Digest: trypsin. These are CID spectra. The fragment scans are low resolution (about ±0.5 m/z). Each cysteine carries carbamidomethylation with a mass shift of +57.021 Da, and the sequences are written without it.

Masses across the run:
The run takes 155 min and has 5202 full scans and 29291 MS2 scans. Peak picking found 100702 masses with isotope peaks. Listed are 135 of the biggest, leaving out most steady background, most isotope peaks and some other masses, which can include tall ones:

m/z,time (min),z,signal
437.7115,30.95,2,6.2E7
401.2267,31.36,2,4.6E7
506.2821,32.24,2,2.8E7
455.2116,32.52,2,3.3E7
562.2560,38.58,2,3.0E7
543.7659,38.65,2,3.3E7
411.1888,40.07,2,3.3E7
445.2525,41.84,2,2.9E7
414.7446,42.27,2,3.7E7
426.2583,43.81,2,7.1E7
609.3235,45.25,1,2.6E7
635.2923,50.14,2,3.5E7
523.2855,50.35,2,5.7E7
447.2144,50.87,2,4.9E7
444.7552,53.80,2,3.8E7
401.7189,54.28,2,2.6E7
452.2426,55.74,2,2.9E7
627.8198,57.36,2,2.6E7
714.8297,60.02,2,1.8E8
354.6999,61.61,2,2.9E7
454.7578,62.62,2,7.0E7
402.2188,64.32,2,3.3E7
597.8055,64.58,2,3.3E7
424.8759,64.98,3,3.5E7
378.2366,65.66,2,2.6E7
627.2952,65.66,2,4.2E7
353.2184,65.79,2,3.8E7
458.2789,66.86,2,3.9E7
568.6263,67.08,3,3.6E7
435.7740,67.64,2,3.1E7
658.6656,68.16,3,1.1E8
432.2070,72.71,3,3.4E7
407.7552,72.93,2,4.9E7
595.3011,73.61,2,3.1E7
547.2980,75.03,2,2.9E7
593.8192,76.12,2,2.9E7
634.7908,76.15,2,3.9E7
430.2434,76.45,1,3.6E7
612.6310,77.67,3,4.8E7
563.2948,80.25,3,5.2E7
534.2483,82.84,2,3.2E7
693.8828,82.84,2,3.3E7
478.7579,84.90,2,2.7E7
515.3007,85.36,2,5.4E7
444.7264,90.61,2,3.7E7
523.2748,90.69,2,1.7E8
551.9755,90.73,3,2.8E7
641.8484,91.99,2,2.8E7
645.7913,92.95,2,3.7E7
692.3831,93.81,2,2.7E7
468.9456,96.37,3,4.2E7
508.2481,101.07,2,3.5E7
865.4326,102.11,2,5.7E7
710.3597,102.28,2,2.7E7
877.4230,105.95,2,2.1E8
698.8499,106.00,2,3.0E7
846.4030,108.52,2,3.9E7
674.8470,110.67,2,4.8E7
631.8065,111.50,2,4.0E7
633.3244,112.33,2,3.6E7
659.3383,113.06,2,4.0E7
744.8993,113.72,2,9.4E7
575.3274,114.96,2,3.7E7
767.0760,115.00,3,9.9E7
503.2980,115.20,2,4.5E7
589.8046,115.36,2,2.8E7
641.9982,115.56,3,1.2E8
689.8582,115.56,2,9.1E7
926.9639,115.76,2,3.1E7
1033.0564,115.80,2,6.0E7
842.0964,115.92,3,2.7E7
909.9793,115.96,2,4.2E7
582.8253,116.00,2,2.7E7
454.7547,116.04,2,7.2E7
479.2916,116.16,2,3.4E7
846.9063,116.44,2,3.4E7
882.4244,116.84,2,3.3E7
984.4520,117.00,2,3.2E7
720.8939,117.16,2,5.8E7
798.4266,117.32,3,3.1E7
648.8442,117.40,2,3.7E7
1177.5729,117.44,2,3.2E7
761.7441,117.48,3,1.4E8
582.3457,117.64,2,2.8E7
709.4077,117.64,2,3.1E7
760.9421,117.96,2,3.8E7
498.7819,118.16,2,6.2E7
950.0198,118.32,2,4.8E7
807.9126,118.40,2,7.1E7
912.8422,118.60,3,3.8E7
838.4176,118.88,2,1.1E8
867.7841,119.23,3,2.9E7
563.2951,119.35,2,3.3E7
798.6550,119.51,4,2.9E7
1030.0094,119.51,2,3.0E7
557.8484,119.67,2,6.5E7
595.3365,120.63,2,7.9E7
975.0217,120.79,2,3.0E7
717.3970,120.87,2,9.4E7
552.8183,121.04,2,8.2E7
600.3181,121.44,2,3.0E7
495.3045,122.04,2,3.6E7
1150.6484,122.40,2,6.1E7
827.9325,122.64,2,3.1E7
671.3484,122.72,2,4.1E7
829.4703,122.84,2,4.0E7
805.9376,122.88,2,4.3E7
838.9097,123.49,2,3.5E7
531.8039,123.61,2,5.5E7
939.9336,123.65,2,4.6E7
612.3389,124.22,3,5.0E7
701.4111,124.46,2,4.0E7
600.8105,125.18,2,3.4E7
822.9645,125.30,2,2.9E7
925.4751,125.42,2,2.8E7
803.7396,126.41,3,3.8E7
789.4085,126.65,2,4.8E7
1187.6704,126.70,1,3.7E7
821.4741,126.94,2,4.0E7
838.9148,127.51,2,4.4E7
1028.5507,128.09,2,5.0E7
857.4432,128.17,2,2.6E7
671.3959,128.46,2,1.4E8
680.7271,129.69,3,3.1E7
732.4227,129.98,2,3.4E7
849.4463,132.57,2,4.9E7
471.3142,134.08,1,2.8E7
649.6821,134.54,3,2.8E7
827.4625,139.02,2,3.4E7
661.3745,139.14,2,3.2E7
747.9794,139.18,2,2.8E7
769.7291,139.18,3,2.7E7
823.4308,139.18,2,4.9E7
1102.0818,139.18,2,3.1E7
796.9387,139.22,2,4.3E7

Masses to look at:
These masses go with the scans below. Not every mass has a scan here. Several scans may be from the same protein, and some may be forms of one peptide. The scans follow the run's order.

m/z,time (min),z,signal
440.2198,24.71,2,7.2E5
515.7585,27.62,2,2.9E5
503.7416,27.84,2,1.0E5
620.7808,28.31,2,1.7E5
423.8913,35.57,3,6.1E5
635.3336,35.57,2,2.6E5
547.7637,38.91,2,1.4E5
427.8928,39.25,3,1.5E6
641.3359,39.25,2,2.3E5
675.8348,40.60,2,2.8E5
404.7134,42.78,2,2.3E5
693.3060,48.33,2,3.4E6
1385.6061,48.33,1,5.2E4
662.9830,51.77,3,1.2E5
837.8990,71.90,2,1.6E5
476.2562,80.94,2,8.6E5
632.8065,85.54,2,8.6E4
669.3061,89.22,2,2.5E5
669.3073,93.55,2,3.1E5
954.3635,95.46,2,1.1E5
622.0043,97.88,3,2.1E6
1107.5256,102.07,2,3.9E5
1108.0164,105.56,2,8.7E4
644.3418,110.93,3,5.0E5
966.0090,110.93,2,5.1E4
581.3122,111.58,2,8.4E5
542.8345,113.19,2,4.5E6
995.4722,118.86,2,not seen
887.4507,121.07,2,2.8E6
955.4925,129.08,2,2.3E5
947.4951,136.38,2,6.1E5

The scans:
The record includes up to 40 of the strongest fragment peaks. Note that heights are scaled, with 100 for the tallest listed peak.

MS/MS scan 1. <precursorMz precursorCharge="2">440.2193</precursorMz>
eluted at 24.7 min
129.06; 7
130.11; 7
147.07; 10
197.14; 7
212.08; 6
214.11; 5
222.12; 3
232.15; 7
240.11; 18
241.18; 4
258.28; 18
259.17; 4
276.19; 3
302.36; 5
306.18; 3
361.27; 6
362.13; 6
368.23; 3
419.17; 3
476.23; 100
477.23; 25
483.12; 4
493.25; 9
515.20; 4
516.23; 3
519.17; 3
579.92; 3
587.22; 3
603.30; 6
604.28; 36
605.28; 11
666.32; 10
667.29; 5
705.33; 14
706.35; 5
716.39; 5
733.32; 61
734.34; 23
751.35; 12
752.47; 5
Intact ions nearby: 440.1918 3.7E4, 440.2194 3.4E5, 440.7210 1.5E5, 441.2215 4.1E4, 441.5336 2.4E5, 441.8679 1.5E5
Matched peaks:
147.07 y1 +K
276.19 y2 +E
519.17 y4 +DQ
666.32 y5 +F
214.11 b2 +GR
361.27 b3 +F
476.23 b4 +D
604.28 b5 +Q
733.32 b6 +E
129.06 y1-H2O
130.11 y1-NH3
197.14 b2-NH3
587.22 b5-NH3
716.39 b6-NH3
705.33 a6
477.23 b4 iso1
605.28 b5 iso1
667.29 y5 iso1
734.34 b6 iso1
What it could be:
1. GRFDQEK (prob. 75%)

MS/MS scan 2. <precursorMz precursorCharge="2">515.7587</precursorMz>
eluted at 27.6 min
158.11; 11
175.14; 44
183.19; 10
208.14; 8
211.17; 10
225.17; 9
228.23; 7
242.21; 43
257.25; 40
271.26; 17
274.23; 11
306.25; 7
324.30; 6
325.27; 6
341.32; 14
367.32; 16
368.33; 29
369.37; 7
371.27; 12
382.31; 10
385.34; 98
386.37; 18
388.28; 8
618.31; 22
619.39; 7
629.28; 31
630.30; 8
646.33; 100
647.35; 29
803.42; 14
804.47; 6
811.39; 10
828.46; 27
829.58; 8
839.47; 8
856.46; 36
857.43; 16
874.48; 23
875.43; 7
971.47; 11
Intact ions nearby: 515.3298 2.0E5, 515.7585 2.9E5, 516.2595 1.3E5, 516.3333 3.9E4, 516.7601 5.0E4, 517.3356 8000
Matched peaks:
175.14 y1 +R
385.34 y3 +PI
803.42 y6 +CEE
874.48 y7 +A
228.23 b2 +RA
388.28 b3 +C
646.33 b5 +EE
856.46 b7 +PI
158.11 y1-NH3
271.26 y2-NH3
367.32 y3-H2O
368.33 y3-NH3
211.17 b2-NH3
371.27 b3-NH3
629.28 b5-NH3
839.47 b7-NH3
618.31 a5
828.46 a7
369.37 y3-NH3 iso1
386.37 y3 iso1
630.30 b5-NH3 iso1
647.35 b5 iso1
804.47 y6 iso1
875.43 y7 iso1
What it could be:
1. RACEEPIR (prob. 99%)

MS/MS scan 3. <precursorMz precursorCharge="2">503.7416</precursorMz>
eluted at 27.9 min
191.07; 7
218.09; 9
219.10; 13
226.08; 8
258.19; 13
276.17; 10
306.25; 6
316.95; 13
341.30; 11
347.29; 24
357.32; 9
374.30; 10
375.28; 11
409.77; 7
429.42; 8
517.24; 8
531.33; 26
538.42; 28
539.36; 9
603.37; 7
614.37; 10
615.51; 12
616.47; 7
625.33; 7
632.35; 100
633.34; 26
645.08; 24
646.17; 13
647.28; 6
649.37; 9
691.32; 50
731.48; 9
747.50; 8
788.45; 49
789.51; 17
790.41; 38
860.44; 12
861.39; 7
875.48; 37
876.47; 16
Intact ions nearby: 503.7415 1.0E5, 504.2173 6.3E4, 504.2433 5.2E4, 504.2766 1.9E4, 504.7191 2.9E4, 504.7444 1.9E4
Matched peaks:
341.30 y3 +GHK
632.35 y5 +YQ
316.95 y5 2+
731.48 y6 +V
788.45 y7 +G
875.48 y8 +S
219.10 b2 +MS
276.17 b3 +G
375.28 b4 +V
538.42 b5 +Y
860.44 b8 +QGH
614.37 y5-H2O
429.42 y8-H2O 2+
258.19 b3-H2O
649.37 b6-NH3
191.07 a2
539.36 b5 iso1
633.34 y5 iso1
789.51 y7 iso1
861.39 b8 iso1
876.47 y8 iso1
What it could be:
1. MSGVYQGHK (prob. 99%)

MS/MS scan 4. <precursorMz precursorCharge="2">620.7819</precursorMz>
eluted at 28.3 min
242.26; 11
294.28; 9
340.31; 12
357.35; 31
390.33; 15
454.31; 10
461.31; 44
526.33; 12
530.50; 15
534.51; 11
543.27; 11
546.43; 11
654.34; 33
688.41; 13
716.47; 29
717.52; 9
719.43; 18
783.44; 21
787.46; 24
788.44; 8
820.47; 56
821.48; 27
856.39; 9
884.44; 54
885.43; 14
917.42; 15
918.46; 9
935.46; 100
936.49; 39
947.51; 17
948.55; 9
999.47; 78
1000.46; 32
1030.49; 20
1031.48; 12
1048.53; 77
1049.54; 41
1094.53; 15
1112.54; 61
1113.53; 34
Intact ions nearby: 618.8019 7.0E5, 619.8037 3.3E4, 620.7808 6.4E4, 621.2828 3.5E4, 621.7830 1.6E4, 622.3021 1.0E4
Matched peaks:
294.28 y2 +M(+15.99)K
454.31 y3 +C
654.34 y5 +EA
783.44 y6 +E
884.44 y7 +T
999.47 y8 +D
1112.54 y9 +L
242.26 b2 +KL
357.35 b3 +D
716.47 b6 +TEE
787.46 b7 +A
947.51 b8 +C
1094.53 b9 +M(+15.99)
340.31 b3-NH3
688.41 a6
717.52 b6 iso1
788.44 b7 iso1
885.43 y7 iso1
948.55 b8 iso1
1000.46 y8 iso1
1113.53 y9 iso1
What it could be:
1. KLDTEEACM(+15.99)K (prob. 99%)

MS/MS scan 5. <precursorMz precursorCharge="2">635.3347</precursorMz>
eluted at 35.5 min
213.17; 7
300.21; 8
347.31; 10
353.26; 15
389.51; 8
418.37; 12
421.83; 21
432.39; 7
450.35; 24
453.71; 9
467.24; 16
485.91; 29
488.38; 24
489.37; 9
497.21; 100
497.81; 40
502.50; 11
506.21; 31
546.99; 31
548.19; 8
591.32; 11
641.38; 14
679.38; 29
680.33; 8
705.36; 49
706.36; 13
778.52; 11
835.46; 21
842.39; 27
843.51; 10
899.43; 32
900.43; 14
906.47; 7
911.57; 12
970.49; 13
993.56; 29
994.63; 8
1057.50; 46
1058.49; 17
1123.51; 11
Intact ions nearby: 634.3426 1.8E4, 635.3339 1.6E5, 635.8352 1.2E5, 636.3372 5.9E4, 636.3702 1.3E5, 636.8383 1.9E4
Matched peaks:
347.31 y3 +SIK
591.32 y5 +PM(+15.99)
705.36 y6 +N
842.39 y7 +H
421.83 y7 2+
899.43 y8 +G
450.35 y8 2+
970.49 y9 +A
485.91 y9 2+
1057.50 y10 +S
213.17 b2 +LV
300.21 b3 +S
679.38 b7
506.21 b10 2+ +PM(+15.99)S
1123.51 b11 +I
353.26 b4-H2O
906.47 b9-NH3
680.33 b7 iso1
706.36 y6 iso1
843.51 y7 iso1
900.43 y8 iso1
1058.49 y10 iso1
What it could be:
1. LVSAGHNPM(+15.99)SIK (prob. 99%)

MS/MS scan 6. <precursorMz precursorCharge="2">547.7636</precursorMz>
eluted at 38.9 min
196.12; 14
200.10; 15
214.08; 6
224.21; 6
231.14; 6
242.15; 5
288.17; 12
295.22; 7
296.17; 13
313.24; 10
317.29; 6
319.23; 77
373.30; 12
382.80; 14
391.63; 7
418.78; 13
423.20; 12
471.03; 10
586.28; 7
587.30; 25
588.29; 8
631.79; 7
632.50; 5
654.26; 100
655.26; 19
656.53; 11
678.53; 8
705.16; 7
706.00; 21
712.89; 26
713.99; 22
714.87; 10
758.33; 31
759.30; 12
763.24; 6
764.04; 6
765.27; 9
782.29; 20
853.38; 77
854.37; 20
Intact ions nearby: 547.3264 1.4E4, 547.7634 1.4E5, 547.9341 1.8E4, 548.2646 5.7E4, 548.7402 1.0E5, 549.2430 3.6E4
Matched peaks:
319.23 y3 +SGR
654.26 y6 +YGD
782.29 y7 +Q
391.63 y7 2+
853.38 y8 +A
242.15 b2 +QI
313.24 b3 +A
765.27 y7-NH3
382.80 y7-H2O 2+
224.21 b2-H2O
295.22 b3-H2O
296.17 b3-NH3
423.20 b4-H2O
586.28 b5-H2O
587.30 b5-NH3
758.33 b7-H2O
588.29 b5-NH3 iso1
655.26 y6 iso1
854.37 y8 iso1
What it could be:
1. QIAQYGDSGR (prob. 90%)

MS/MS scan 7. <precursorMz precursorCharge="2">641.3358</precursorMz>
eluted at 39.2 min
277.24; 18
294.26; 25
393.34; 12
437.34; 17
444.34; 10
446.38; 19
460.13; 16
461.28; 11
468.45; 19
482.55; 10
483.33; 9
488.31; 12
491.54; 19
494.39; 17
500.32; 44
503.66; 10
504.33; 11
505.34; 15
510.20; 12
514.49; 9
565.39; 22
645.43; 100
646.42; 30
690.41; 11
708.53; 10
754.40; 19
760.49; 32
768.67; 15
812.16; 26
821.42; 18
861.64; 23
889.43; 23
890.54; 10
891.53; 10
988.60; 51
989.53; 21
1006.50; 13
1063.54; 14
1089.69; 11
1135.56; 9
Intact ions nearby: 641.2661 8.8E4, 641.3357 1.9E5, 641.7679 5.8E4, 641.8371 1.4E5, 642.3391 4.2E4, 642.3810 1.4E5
Matched peaks:
461.28 y4
645.43 y6 +AL
760.49 y7 +D
889.43 y8 +E
988.60 y9 +V
294.26 b2 +HR
393.34 b3 +V
708.53 b6 +EDA
821.42 b7 +L
468.45 b8 2+ +N
1006.50 b9 +A
444.34 y4-NH3
277.24 b2-NH3
504.33 b4-H2O
505.34 b4-NH3
690.41 b6-H2O
1089.69 b10-H2O
494.39 a4
646.42 y6 iso1
890.54 y8 iso1
What it could be:
1. HRVEDALNATR (prob. 99%)

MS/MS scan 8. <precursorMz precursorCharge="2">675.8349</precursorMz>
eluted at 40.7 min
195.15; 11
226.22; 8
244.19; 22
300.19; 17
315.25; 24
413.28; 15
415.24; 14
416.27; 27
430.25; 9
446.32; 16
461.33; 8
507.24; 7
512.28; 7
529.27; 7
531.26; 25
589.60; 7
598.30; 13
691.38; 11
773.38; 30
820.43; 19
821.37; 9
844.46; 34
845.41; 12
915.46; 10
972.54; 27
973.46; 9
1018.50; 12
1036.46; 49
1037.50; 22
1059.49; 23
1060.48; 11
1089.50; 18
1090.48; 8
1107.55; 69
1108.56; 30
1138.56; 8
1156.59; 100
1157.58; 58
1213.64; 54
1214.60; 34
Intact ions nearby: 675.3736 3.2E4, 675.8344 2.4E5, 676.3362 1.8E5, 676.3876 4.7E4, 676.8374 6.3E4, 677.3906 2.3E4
Matched peaks:
244.19 y2 +PK
315.25 y3 +A
430.25 y4 +D
531.26 y5 +T
773.38 y7 +LE
844.46 y8 +A
915.46 y9 +A
972.54 y10 +G
1059.49 y11 +S
1156.59 y12 +P
1213.64 y13 +G
195.15 b2 +HG
507.24 b6
691.38 b8 +AL
820.43 b9 +E
461.33 b10 2+ +T
1036.46 b11 +D
1107.55 b12 +A
226.22 y2-H2O
413.28 y4-NH3
1138.56 y12-H2O
598.30 y13-H2O 2+
1018.50 b11-H2O
1089.50 b12-H2O
821.37 b9 iso1
845.41 y8 iso1
973.46 y10 iso1
1037.50 b11 iso1
1060.48 y11 iso1
1108.56 b12 iso1
1157.58 y12 iso1
1214.60 y13 iso1
What it could be:
1. HGPSGAALETDAPK (prob. 99%)

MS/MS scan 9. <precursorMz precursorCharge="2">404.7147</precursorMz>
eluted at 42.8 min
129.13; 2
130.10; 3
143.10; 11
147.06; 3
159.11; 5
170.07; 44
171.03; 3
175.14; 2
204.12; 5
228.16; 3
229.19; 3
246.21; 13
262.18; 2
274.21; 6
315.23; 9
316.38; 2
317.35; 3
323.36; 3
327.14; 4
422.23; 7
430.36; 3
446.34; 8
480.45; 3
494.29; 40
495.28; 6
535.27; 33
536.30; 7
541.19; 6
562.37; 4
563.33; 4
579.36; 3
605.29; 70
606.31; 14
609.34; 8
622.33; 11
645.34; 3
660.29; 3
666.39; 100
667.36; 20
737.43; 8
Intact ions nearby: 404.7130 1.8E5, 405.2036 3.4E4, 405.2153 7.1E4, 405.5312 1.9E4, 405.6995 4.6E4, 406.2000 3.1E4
Matched peaks:
147.06 y1 +K
204.12 y2 +G
317.35 y3 +L
446.34 y4 +E
609.34 y5 +Y
666.39 y6 +G
737.43 y7 +A
143.10 b2 +AA
605.29 b6
129.13 y1-H2O
130.10 y1-NH3
606.31 b6 iso1
667.36 y6 iso1
What it could be:
1. AAGYELGK (prob. 99%)

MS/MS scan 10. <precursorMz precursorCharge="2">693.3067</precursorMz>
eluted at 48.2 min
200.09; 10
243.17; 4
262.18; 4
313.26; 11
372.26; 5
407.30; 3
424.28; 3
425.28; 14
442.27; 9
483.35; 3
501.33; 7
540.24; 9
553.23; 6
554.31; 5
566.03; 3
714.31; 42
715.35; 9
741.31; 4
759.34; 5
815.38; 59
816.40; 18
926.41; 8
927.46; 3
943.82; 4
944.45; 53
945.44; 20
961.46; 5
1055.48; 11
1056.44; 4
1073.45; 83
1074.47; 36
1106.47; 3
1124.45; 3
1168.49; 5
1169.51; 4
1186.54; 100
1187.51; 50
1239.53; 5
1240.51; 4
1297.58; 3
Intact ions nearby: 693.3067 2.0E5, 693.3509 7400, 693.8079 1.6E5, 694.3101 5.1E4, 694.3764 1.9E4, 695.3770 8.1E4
Matched peaks:
262.18 y2 +DK
540.24 y4 +DY
714.31 y6 +SS
815.38 y7 +T
944.45 y8 +E
1073.45 y9 +E
1186.54 y10 +I
200.09 b2 +AQ
313.26 b3 +I
442.27 b4 +E
759.34 b7 +ETS
961.46 b9 +SD
1124.45 b10 +Y
1239.53 b11 +D
407.30 y3-H2O
926.41 y8-H2O
1055.48 y9-H2O
1168.49 y10-H2O
1297.58 y11-NH3
424.28 b4-H2O
553.23 b5-H2O
741.31 b7-H2O
1106.47 b10-H2O
425.28 y3 or b4-NH3
715.35 y6 iso1
816.40 y7 iso1
945.44 y8 iso1
1074.47 y9 iso1
1187.51 y10 iso1
1240.51 b11 iso1
What it could be:
1. AQIEETSSDYDK (prob. 99%)

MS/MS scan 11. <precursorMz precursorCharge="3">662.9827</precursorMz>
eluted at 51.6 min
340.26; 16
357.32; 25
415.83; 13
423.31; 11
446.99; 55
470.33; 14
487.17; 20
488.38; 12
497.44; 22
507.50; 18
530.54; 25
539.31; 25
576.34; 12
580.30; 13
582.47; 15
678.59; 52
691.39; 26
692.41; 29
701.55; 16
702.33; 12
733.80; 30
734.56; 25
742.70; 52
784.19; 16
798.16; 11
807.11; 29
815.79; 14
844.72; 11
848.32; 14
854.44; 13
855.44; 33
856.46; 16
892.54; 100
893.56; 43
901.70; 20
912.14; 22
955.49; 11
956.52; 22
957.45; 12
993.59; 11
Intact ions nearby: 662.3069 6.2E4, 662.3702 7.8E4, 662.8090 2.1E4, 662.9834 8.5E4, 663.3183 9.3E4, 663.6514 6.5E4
Matched peaks:
357.32 y3 +PIK
470.33 y4 +L
892.54 y8
446.99 y8 2+
993.59 y9 +T
497.44 y9 2+
678.59 y12 2+ +SM(+15.99)Q
742.70 y13 2+ +Q
844.72 y15 2+ +GM(+15.99)
582.47 y16 3+ +G
901.70 y17 2+ +G
487.17 b6-NH3
848.32 b9-H2O
855.44 b17-H2O 2+
912.14 b18-H2O 2+
340.26 y3-NH3 or b5-NH3
807.11 b16-H2O 2+ or y14-H2O 2+
815.79 b16 2+ or y14 2+
893.56 y8 iso1
What it could be:
1. QGGGGM(+15.99)QSM(+15.99)QTPTSHLPIK (prob. 99%)

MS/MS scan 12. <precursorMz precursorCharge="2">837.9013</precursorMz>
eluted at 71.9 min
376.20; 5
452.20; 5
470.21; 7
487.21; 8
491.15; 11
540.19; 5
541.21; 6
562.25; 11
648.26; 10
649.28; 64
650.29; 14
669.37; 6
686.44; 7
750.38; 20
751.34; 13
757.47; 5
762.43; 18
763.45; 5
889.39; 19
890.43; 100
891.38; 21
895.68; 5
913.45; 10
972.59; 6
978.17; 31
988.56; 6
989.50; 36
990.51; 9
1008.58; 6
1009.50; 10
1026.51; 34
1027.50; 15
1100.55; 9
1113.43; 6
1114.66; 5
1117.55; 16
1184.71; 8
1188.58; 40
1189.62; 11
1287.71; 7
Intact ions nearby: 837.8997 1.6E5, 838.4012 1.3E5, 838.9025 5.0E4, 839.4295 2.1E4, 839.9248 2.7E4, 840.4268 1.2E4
Matched peaks:
376.20 y3 +NDK
491.15 y4 +N(+0.98)
562.25 y5 +A
649.28 y6 +S
762.43 y7 +I
890.43 y9 +GA
989.50 y10 +V
1117.55 y11 +Q
1188.58 y12 +A
1287.71 y13 +V
487.21 b5
686.44 b7 +AQ
913.45 b10 +VGA
1026.51 b11 +I
1113.43 b12 +S
1184.71 b13 +A
972.59 y10-NH3
1100.55 y11-NH3
470.21 b5-NH3
540.19 b6-H2O
541.21 b6-NH3
669.37 b7-NH3
1008.58 b11-H2O
1009.50 b11-NH3
650.29 y6 iso1
763.45 y7 iso1
891.38 y9 iso1
990.51 y10 iso1
1027.50 b11 iso1
1189.62 y12 iso1
What it could be:
1. GSNEVAQVGAISAN(+0.98)NDK (prob. 80%)
2. GSNEVAQVGAISANN(+0.98)DK (prob. 15%)

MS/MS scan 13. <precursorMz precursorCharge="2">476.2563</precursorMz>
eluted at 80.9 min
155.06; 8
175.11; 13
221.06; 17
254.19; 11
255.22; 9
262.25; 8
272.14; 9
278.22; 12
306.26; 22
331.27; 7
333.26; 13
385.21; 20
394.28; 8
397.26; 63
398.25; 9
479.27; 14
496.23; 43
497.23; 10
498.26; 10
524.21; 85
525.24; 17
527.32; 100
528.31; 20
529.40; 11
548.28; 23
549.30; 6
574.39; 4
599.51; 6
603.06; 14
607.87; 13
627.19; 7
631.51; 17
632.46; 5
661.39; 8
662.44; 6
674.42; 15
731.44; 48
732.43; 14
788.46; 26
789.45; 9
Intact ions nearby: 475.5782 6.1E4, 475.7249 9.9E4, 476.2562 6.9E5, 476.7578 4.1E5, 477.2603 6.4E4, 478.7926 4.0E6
Matched peaks:
175.11 y1 +R
331.27 y3 +GV
527.32 y5 +VP
674.42 y6 +F
731.44 y7 +G
788.46 y8 +G
221.06 b2 +YG
278.22 b3 +G
524.21 b5 +FV
661.39 b7-NH3
496.23 a5
525.24 b5 iso1
528.31 y5 iso1
732.43 y7 iso1
789.45 y8 iso1
What it could be:
1. YGGFVPGVR (prob. 99%)

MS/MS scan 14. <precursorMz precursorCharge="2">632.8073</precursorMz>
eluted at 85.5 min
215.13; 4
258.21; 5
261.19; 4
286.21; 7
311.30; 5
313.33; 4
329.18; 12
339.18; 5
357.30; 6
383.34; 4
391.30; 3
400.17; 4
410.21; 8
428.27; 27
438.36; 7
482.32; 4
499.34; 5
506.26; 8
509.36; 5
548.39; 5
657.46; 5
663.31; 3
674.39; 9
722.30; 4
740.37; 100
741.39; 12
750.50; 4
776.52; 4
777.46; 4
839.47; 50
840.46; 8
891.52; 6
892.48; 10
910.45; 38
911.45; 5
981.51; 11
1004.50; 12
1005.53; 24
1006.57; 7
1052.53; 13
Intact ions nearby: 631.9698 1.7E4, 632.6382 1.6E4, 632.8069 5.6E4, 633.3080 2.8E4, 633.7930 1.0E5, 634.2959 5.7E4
Matched peaks:
548.39 y5
663.31 y6 +D
776.52 y7 +L
891.52 y8 +D
1004.50 y9 or b9
What it could be:
1. IM(+15.99)IDLDGTENK (prob. 90%)

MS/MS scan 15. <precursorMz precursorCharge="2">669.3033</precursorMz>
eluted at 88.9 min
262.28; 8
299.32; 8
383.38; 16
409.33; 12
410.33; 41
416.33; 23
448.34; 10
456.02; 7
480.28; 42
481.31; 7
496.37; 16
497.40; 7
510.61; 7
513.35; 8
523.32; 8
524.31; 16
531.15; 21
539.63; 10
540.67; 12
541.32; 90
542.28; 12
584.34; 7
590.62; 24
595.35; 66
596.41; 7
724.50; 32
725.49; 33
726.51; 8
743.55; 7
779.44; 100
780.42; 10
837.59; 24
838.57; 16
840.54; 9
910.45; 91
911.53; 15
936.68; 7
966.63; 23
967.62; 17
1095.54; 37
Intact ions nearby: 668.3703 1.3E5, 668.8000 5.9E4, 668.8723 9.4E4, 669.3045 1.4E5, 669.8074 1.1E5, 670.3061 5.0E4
Matched peaks:
262.28 y2 +DK
409.33 y3 +M(+15.99)
480.28 y4 +A
595.35 y5 +D
779.44 y7 +LA
910.45 y8 +M
456.02 y8 2+
1095.54 y10 +GQ
743.55 b7
410.33 b4-H2O
541.32 b5-H2O
725.49 b7-H2O
840.54 b8-H2O
481.31 y4 iso1
596.41 y5 iso1
726.51 b7-H2O iso1
780.42 y7 iso1
What it could be:
1. EIGQMLADAM(+15.99)DK (prob. 90%)

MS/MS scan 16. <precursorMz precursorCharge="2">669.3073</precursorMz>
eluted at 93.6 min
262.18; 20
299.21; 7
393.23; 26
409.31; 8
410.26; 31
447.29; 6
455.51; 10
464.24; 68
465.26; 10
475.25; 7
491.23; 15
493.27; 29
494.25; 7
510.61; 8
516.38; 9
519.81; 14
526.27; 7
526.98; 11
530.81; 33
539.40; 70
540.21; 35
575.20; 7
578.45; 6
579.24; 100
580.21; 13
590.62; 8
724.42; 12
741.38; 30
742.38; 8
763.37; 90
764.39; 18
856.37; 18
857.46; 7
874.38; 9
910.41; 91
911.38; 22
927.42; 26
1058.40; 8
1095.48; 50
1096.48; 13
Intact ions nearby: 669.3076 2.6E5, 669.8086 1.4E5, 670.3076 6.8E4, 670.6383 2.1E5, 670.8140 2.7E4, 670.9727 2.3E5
Same precursor as scan 15, but 5 min later. A modification may sit on another residue here, which would move the fragments between the two sites. Shared peaks include scan 15's y2, y8 and y10.
Matched peaks:
262.18 y2 +DK
393.23 y3 +M
464.24 y4 +A
579.24 y5 +D
763.37 y7 +LA
910.41 y8 +M(+15.99)
519.81 y9 2+ +Q
1095.48 y10 +G
575.20 b5
874.38 b8 +LAD
539.40 y10-H2O 2+
410.26 b4-H2O
741.38 b7-H2O
856.37 b8-H2O
927.42 b9-H2O
1058.40 b10-H2O
465.26 y4 iso1
580.21 y5 iso1
764.39 y7 iso1
911.38 y8 iso1
1096.48 y10 iso1
What it could be:
1. EIGQM(+15.99)LADAMDK (prob. 99%)

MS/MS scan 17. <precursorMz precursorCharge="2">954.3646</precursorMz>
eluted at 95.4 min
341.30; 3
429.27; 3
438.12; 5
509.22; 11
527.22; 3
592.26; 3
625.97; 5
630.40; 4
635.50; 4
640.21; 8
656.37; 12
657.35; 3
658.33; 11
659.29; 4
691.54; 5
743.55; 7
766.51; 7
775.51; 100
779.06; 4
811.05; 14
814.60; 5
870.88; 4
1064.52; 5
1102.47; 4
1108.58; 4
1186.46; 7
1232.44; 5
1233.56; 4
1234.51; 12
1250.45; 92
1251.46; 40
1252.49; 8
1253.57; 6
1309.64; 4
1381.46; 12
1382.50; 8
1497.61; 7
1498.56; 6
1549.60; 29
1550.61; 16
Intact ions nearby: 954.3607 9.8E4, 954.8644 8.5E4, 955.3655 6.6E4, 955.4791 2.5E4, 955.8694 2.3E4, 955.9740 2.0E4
Matched peaks:
656.37 y7
1250.45 y13
625.97 y13 2+
1381.46 y14 +M
691.54 y14 2+
1549.60 y16 +PA
775.51 y16 2+
811.05 y17 2+ +A
527.22 b6
658.33 b7 +M
1064.52 b11
1309.64 b14 +GMG
1497.61 b16 +GM
1232.44 y13-H2O
341.30 b4-H2O
438.12 b5-H2O
509.22 b6-H2O
640.21 b7-H2O
1234.51 b13-H2O
630.40 a7
657.35 y7 iso1
659.29 b7 iso1
1233.56 y13-H2O iso1
1251.46 y13 iso1
1382.50 y14 iso1
1498.56 b16 iso1
1550.61 y16 iso1
What it could be:
1. ESAAPAMPGHDGMGGMGGM(+15.99)M (prob. 40%)
2. ESAAPAMPGHDGMGGMGGMM(+15.99) (prob. 35%)
3. ESAAPAMPGHDGMGGM(+15.99)GGMM (prob. 15%)

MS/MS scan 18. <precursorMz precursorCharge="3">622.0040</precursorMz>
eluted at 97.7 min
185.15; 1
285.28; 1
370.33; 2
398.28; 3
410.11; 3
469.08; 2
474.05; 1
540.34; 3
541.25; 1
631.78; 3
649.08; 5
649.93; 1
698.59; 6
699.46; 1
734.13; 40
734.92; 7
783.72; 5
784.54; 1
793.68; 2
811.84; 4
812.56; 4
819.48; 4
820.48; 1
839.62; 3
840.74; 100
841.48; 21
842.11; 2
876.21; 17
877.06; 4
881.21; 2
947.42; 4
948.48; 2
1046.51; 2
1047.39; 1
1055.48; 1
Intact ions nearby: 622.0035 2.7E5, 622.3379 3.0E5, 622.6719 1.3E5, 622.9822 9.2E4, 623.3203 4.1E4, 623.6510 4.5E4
Matched peaks:
819.48 y7
947.42 y9 +GA
1046.51 y10 +V
649.08 y12 2+ +IH
698.59 y13 2+ +V
734.13 y14 2+ +A
783.72 y15 2+ +V
811.84 y16 2+ +G
840.74 y17 2+ +G
876.21 y18 2+ +A
185.15 b2 +LA
398.28 b5 +GGV
540.34 a7
820.48 y7 iso1
948.48 y9 iso1
1047.39 y10 iso1
What it could be:
1. LAGGVAVIHVGAPSEVEMK (prob. 99%)

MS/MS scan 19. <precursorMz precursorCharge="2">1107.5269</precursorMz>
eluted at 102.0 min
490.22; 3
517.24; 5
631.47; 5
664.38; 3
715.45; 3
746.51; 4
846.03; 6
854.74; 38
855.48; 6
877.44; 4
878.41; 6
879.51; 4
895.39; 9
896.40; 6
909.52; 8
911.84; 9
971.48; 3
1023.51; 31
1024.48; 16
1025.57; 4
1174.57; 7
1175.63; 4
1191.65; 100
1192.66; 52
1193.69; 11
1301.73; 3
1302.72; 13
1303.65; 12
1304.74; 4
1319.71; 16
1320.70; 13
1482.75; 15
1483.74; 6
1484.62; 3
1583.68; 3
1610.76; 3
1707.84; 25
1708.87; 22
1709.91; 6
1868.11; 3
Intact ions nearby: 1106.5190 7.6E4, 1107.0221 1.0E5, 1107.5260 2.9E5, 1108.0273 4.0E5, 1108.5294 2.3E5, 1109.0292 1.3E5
Matched peaks:
517.24 y5
631.47 y6 +N
746.51 y7 +D
909.52 y8 +Y
1191.65 y11 +PAN
1319.71 y12 +Q
1482.75 y13 +Y
1610.76 y14 +Q
1707.84 y15 +P
854.74 y15 2+
911.84 y16 2+ +N
895.39 b8
1583.68 b14
1301.73 y12-H2O
1302.72 y12-NH3
490.22 b5-NH3
715.45 b7-NH3
877.44 b8-H2O
878.41 b8-NH3
1023.51 y9 or b9
879.51 b8-NH3 iso1
896.40 b8 iso1
1192.66 y11 iso1
1303.65 y12-NH3 iso1
1320.70 y12 iso1
1483.74 y13 iso1
1708.87 y15 iso1
What it could be:
1. GYTANPQYQPANYDNGLSLK (prob. 99%)

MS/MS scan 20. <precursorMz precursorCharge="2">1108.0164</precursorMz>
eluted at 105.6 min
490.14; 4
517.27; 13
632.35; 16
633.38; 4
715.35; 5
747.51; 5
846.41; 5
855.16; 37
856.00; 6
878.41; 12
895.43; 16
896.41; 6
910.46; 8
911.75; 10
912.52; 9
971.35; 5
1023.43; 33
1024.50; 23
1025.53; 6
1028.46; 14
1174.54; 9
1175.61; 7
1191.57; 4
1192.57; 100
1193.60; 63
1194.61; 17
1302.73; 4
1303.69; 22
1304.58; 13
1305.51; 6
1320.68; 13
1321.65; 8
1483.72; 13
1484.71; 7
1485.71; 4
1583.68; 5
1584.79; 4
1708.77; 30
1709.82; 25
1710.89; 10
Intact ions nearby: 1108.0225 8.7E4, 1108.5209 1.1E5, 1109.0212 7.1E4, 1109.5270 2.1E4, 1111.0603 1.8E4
Against scan 19, the neutral mass is about 0.98 Da heavier. The peaks in common include scan 19's b8, b14, y5, y15 2+ and y16 2+.
Matched peaks:
517.27 y5
632.35 y6 +N(+0.98)
747.51 y7 +D
910.46 y8 +Y
1024.50 y9 +N
1192.57 y11 +PA
1320.68 y12 +Q
1483.72 y13 +Y
1708.77 y15 +PQ
855.16 y15 2+
911.75 y16 2+ +N
895.43 b8
1023.43 b9 +Q
1191.57 b11 +PA
1583.68 b14 +NYD
1302.73 y12-H2O
1303.69 y12-NH3
490.14 b5-NH3
715.35 b7-NH3
878.41 b8-NH3
1174.54 b11-NH3 or y11-H2O
633.38 y6 iso1
896.41 b8 iso1
1025.53 y9 iso1
1193.60 y11 iso1
1304.58 y12-NH3 iso1
1321.65 y12 iso1
1484.71 y13 iso1
1584.79 b14 iso1
1709.82 y15 iso1
What it could be:
1. GYTANPQYQPANYDN(+0.98)GLSLK (prob. 90%)

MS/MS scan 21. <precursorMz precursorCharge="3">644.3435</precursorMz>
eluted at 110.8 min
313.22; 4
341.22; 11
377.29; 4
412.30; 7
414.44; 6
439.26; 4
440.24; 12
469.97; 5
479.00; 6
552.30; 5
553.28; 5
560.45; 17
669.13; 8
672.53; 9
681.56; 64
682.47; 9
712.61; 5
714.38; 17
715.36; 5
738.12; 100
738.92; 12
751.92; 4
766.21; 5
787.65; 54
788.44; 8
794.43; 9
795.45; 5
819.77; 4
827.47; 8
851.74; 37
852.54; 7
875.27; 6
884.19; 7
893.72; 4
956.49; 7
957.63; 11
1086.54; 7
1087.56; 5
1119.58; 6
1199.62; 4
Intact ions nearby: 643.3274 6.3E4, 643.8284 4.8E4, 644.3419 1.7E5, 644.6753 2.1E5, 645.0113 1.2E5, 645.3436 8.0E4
Matched peaks:
377.29 y3 +TEK
714.38 y6 +HSI
827.47 y7 +I
414.44 y7 2+
956.49 y8 +E
479.00 y8 2+
1119.58 y9 +Y
560.45 y9 2+
681.56 y11 2+ +EI
738.12 y12 2+ +I
787.65 y13 2+ +V
851.74 y15 2+ +GA
672.53 y11-H2O 2+
341.22 b4-NH3
439.26 b5-H2O
440.24 b5-NH3
552.30 b6-H2O
794.43 b8-H2O
957.63 b9-H2O
1086.54 b10-H2O
1199.62 b11-H2O
669.13 b12-H2O 2+
715.36 y6 iso1
What it could be:
1. QTGAVIEIYEIHSITEK (prob. 99%)

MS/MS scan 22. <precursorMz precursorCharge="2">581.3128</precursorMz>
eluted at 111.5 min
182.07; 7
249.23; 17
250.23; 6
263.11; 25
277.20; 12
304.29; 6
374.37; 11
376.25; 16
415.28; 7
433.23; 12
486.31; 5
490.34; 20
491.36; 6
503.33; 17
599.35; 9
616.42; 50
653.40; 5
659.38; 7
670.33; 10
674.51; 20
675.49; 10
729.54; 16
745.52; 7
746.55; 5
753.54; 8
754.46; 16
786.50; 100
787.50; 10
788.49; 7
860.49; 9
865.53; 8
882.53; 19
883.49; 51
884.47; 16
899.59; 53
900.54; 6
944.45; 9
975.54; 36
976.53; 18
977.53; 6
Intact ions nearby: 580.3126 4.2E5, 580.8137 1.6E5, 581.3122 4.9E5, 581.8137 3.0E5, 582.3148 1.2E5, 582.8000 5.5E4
Matched peaks:
374.37 y4
503.33 y5 +E
616.42 y6 +L
729.54 y7 +I
786.50 y8 +G
899.59 y9 +I
263.11 b2 +DM(+15.99)
376.25 b3 +I
433.23 b4 +G
659.38 b6 +IL
944.45 b9 +EGV
486.31 y5-NH3
599.35 y6-NH3
882.53 y9-NH3
415.28 b4-H2O
787.50 y8 iso1
900.54 y9 iso1
What it could be:
1. DM(+15.99)IGILEGVAK (prob. 99%)

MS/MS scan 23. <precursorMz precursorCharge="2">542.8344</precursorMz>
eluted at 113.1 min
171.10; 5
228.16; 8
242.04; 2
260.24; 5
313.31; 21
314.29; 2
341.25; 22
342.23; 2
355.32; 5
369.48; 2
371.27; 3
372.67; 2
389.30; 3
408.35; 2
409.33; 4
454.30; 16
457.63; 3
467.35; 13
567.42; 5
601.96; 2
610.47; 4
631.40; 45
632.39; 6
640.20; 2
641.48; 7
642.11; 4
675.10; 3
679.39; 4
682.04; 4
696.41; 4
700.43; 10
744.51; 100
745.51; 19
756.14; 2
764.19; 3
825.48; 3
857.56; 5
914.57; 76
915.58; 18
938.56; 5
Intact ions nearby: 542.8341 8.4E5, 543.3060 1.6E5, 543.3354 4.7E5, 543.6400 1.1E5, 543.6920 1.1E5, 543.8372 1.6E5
Matched peaks:
260.24 y2 +LK
389.30 y3 +E
631.40 y5 +IE
744.51 y6 +I
372.67 y6 2+
857.56 y7 +I
914.57 y8 +G
171.10 b2 +AV
228.16 b3 +G
341.25 b4 +I
454.30 b5 +I
567.42 b6 +I
696.41 b7 +E
825.48 b8 +E
938.56 b9 +L
371.27 y3-H2O
313.31 a4
632.39 y5 iso1
745.51 y6 iso1
915.58 y8 iso1
What it could be:
1. AVGIIIEELK (prob. 99%)

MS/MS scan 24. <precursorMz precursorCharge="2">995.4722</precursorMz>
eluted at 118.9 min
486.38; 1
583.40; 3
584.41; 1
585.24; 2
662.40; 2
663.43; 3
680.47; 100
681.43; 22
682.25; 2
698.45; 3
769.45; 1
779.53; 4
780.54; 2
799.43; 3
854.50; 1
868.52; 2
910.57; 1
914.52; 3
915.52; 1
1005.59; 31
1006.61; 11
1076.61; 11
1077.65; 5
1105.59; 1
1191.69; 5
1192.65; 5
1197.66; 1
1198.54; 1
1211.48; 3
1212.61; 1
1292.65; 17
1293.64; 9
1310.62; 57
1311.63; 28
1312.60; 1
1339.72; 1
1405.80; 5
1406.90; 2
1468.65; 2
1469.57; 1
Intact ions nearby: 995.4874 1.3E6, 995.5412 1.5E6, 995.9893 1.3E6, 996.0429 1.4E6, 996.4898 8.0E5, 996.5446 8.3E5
Matched peaks: nothing assigned
What it could be: no confident match

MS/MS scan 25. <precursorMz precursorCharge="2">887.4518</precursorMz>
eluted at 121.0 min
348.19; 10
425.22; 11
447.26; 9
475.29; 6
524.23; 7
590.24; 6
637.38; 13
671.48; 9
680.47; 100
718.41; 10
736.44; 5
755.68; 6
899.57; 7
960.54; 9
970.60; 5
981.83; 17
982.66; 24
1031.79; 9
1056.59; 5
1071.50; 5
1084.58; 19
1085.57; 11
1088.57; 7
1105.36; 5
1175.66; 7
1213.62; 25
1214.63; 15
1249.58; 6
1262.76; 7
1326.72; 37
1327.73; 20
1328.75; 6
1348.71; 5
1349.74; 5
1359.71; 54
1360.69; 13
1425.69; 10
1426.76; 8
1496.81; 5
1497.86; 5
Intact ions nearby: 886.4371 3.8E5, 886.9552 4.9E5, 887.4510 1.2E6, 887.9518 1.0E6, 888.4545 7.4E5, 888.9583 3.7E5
Matched peaks:
425.22 y3 +YDK
524.23 y4 +V
637.38 y5 +L
736.44 y6 +V
899.57 y7 +Y
970.60 y8 +A
1084.58 y9 +N
1213.62 y10 +E
1326.72 y11 +L
1425.69 y12 +V
1496.81 y13 +A
348.19 b3 +M(+15.99)EA
447.26 b4 +V
1249.58 b11
1348.71 b12 +V
718.41 y6-H2O
1085.57 y9 iso1
1214.63 y10 iso1
1327.73 y11 iso1
1349.74 b12 iso1
1426.76 y12 iso1
1497.86 y13 iso1
What it could be:
1. M(+15.99)EAVLENAYVLVYDK isolated at M+1 (prob. 99%)

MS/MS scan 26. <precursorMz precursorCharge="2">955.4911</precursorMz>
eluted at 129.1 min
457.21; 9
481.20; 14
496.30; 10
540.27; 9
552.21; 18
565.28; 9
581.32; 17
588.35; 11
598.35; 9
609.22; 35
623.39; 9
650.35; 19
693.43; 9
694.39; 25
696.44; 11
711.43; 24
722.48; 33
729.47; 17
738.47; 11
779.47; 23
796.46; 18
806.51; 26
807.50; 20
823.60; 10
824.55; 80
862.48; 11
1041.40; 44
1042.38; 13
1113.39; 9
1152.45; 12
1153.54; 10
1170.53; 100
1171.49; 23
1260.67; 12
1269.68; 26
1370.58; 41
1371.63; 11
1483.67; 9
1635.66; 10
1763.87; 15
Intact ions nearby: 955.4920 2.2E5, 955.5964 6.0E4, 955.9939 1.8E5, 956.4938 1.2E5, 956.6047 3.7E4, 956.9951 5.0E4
Matched peaks:
650.35 y5
779.47 y6 +E
1041.40 y8 +DF
1170.53 y9 +E
1269.68 y10 +V
1370.58 y11 +T
1483.67 y12 +L
540.27 b5
1260.67 b11
1635.66 b14 +DM(+15.99)I
1763.87 b15 +K
1152.45 y9-H2O
623.39 b6-H2O
722.48 b7-H2O
1042.38 y8 iso1
1153.54 y9-H2O iso1
1171.49 y9 iso1
1371.63 y11 iso1
What it could be:
1. ALELLTVEDFEDM(+15.99)IKK (prob. 99%)

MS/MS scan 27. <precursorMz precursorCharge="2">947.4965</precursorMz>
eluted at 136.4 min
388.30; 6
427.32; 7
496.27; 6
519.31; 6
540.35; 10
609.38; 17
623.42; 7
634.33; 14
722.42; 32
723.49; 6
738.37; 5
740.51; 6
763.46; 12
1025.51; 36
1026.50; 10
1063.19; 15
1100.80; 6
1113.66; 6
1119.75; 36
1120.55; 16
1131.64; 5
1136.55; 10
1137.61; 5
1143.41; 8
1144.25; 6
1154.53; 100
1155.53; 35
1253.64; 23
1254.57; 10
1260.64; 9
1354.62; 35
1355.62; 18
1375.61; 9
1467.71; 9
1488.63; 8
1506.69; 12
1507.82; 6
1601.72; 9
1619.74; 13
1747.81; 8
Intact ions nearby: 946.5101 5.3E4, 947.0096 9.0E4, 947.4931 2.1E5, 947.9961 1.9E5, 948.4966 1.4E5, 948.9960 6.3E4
Compared with scan 26, the neutral mass is about 15.99 Da lighter. The peaks in common include that scan's b5 and b11. Moved by the same mass: that scan's b14 to 1619.74, b15 to 1747.81, y5 to 634.33, y6 to 763.46, y8 to 1025.51.
Matched peaks:
388.30 y3 +IKK
519.31 y4 +M
634.33 y5 +D
763.46 y6 +E
1025.51 y8 +DF
1154.53 y9 +E
1253.64 y10 +V
1354.62 y11 +T
1467.71 y12 +L
427.32 b4
540.35 b5 +L
740.51 b7 +TV
1131.64 b10 +EDF
1260.64 b11 +E
1375.61 b12 +D
1506.69 b13 +M
1619.74 b14 +I
1747.81 b15 +K
1136.55 y9-H2O
623.42 b6-H2O
722.42 b7-H2O
1113.66 b10-H2O
1488.63 b13-H2O
1601.72 b14-H2O
723.49 b7-H2O iso1
1026.50 y8 iso1
1137.61 y9-H2O iso1
1155.53 y9 iso1
1254.57 y10 iso1
1355.62 y11 iso1
1507.82 b13 iso1
What it could be:
1. ALELLTVEDFEDMIKK (prob. 99%)

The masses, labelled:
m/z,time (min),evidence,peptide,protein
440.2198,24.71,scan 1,GRFDQEK (uncertain),"Putative actin-binding protein (Q6MPZ1), if the peptide is right"
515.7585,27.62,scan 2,RACEEPIR,groEL
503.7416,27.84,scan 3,MSGVYQGHK,Putative stress-induced protein OsmC (Q6MR03)
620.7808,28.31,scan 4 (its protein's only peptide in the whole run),KLDTEEACM(+15.99)K,Uncharacterized protein (Q6MRG5) (rests on one peptide)
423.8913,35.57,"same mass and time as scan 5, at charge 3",LVSAGHNPM(+15.99)SIK,groEL
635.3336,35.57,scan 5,LVSAGHNPM(+15.99)SIK,groEL
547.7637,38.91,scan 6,QIAQYGDSGR,Putative TolB protein (Q6MI23)
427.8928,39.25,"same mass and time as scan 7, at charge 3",HRVEDALNATR,groEL
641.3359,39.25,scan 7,HRVEDALNATR,groEL
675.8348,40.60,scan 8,HGPSGAALETDAPK,Putative stress-induced protein OsmC (Q6MR03)
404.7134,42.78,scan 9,AAGYELGK,eno
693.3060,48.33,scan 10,AQIEETSSDYDK,groEL
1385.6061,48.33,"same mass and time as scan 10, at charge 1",AQIEETSSDYDK,groEL
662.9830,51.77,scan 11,QGGGGM(+15.99)QSM(+15.99)QTPTSHLPIK,secY
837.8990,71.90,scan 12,GSNEVAQVGAISAN(+0.98)NDK (site uncertain),groEL
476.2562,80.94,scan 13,YGGFVPGVR,secY
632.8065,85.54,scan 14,IM(+15.99)IDLDGTENK,eno
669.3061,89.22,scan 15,EIGQMLADAM(+15.99)DK,groEL
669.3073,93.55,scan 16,EIGQM(+15.99)LADAMDK,groEL
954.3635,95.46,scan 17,ESAAPAMPGHDGMGGMGGM(+15.99)M (site uncertain),groEL
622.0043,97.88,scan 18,LAGGVAVIHVGAPSEVEMK,groEL
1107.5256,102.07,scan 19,GYTANPQYQPANYDNGLSLK,Heat-shock protein HSP33 homologue (Q6MNJ8)
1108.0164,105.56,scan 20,GYTANPQYQPANYDN(+0.98)GLSLK,Heat-shock protein HSP33 homologue (Q6MNJ8)
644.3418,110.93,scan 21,QTGAVIEIYEIHSITEK,AraC effector-binding domain-containing protein (Q6MJL0)
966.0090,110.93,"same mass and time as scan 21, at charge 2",QTGAVIEIYEIHSITEK,AraC effector-binding domain-containing protein (Q6MJL0)
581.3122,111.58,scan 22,DM(+15.99)IGILEGVAK,groEL
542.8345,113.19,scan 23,AVGIIIEELK,groEL
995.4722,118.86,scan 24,unknown,-
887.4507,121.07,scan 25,M(+15.99)EAVLENAYVLVYDK isolated at M+1,groEL
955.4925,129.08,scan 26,ALELLTVEDFEDM(+15.99)IKK,a variant or close relative of Heat-shock protein HSP33 homologue (Q6MNJ8)
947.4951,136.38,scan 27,ALELLTVEDFEDMIKK,a variant or close relative of Heat-shock protein HSP33 homologue (Q6MNJ8)

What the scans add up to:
- Scans 2, 5, 7, 10, 12, 15, 16, 17, 18, 22, 23 and 25: 11 peptides of Chaperonin GroEL (groEL, Q6MRI1). These scans cover residues 105-116, 122-131, 139-167, 210-224, 231-241, 350-361, 371-389, 393-403, 443-450 and 527-546 of its 546 residues.
- Scans 3 and 8: 2 peptides of Putative stress-induced protein OsmC (Bd0298, Q6MR03). These scans cover residues 4-12 and 18-31 of its 135 residues.
- Scans 9 and 14: 2 peptides of Enolase (eno, P0A6Q1, Escherichia coli). These scans cover residues 93-103 and 232-239 of its 432 residues.
- Scans 11 and 13: 2 peptides of Protein translocase subunit SecY (secY, Q6MJ32). These scans cover residues 251-269 and 346-354 of its 442 residues.
- Scans 19, 20, 26 and 27: 2 peptides of Heat-shock protein HSP33 homologue (Bd1255, Q6MNJ8) or of its close relatives.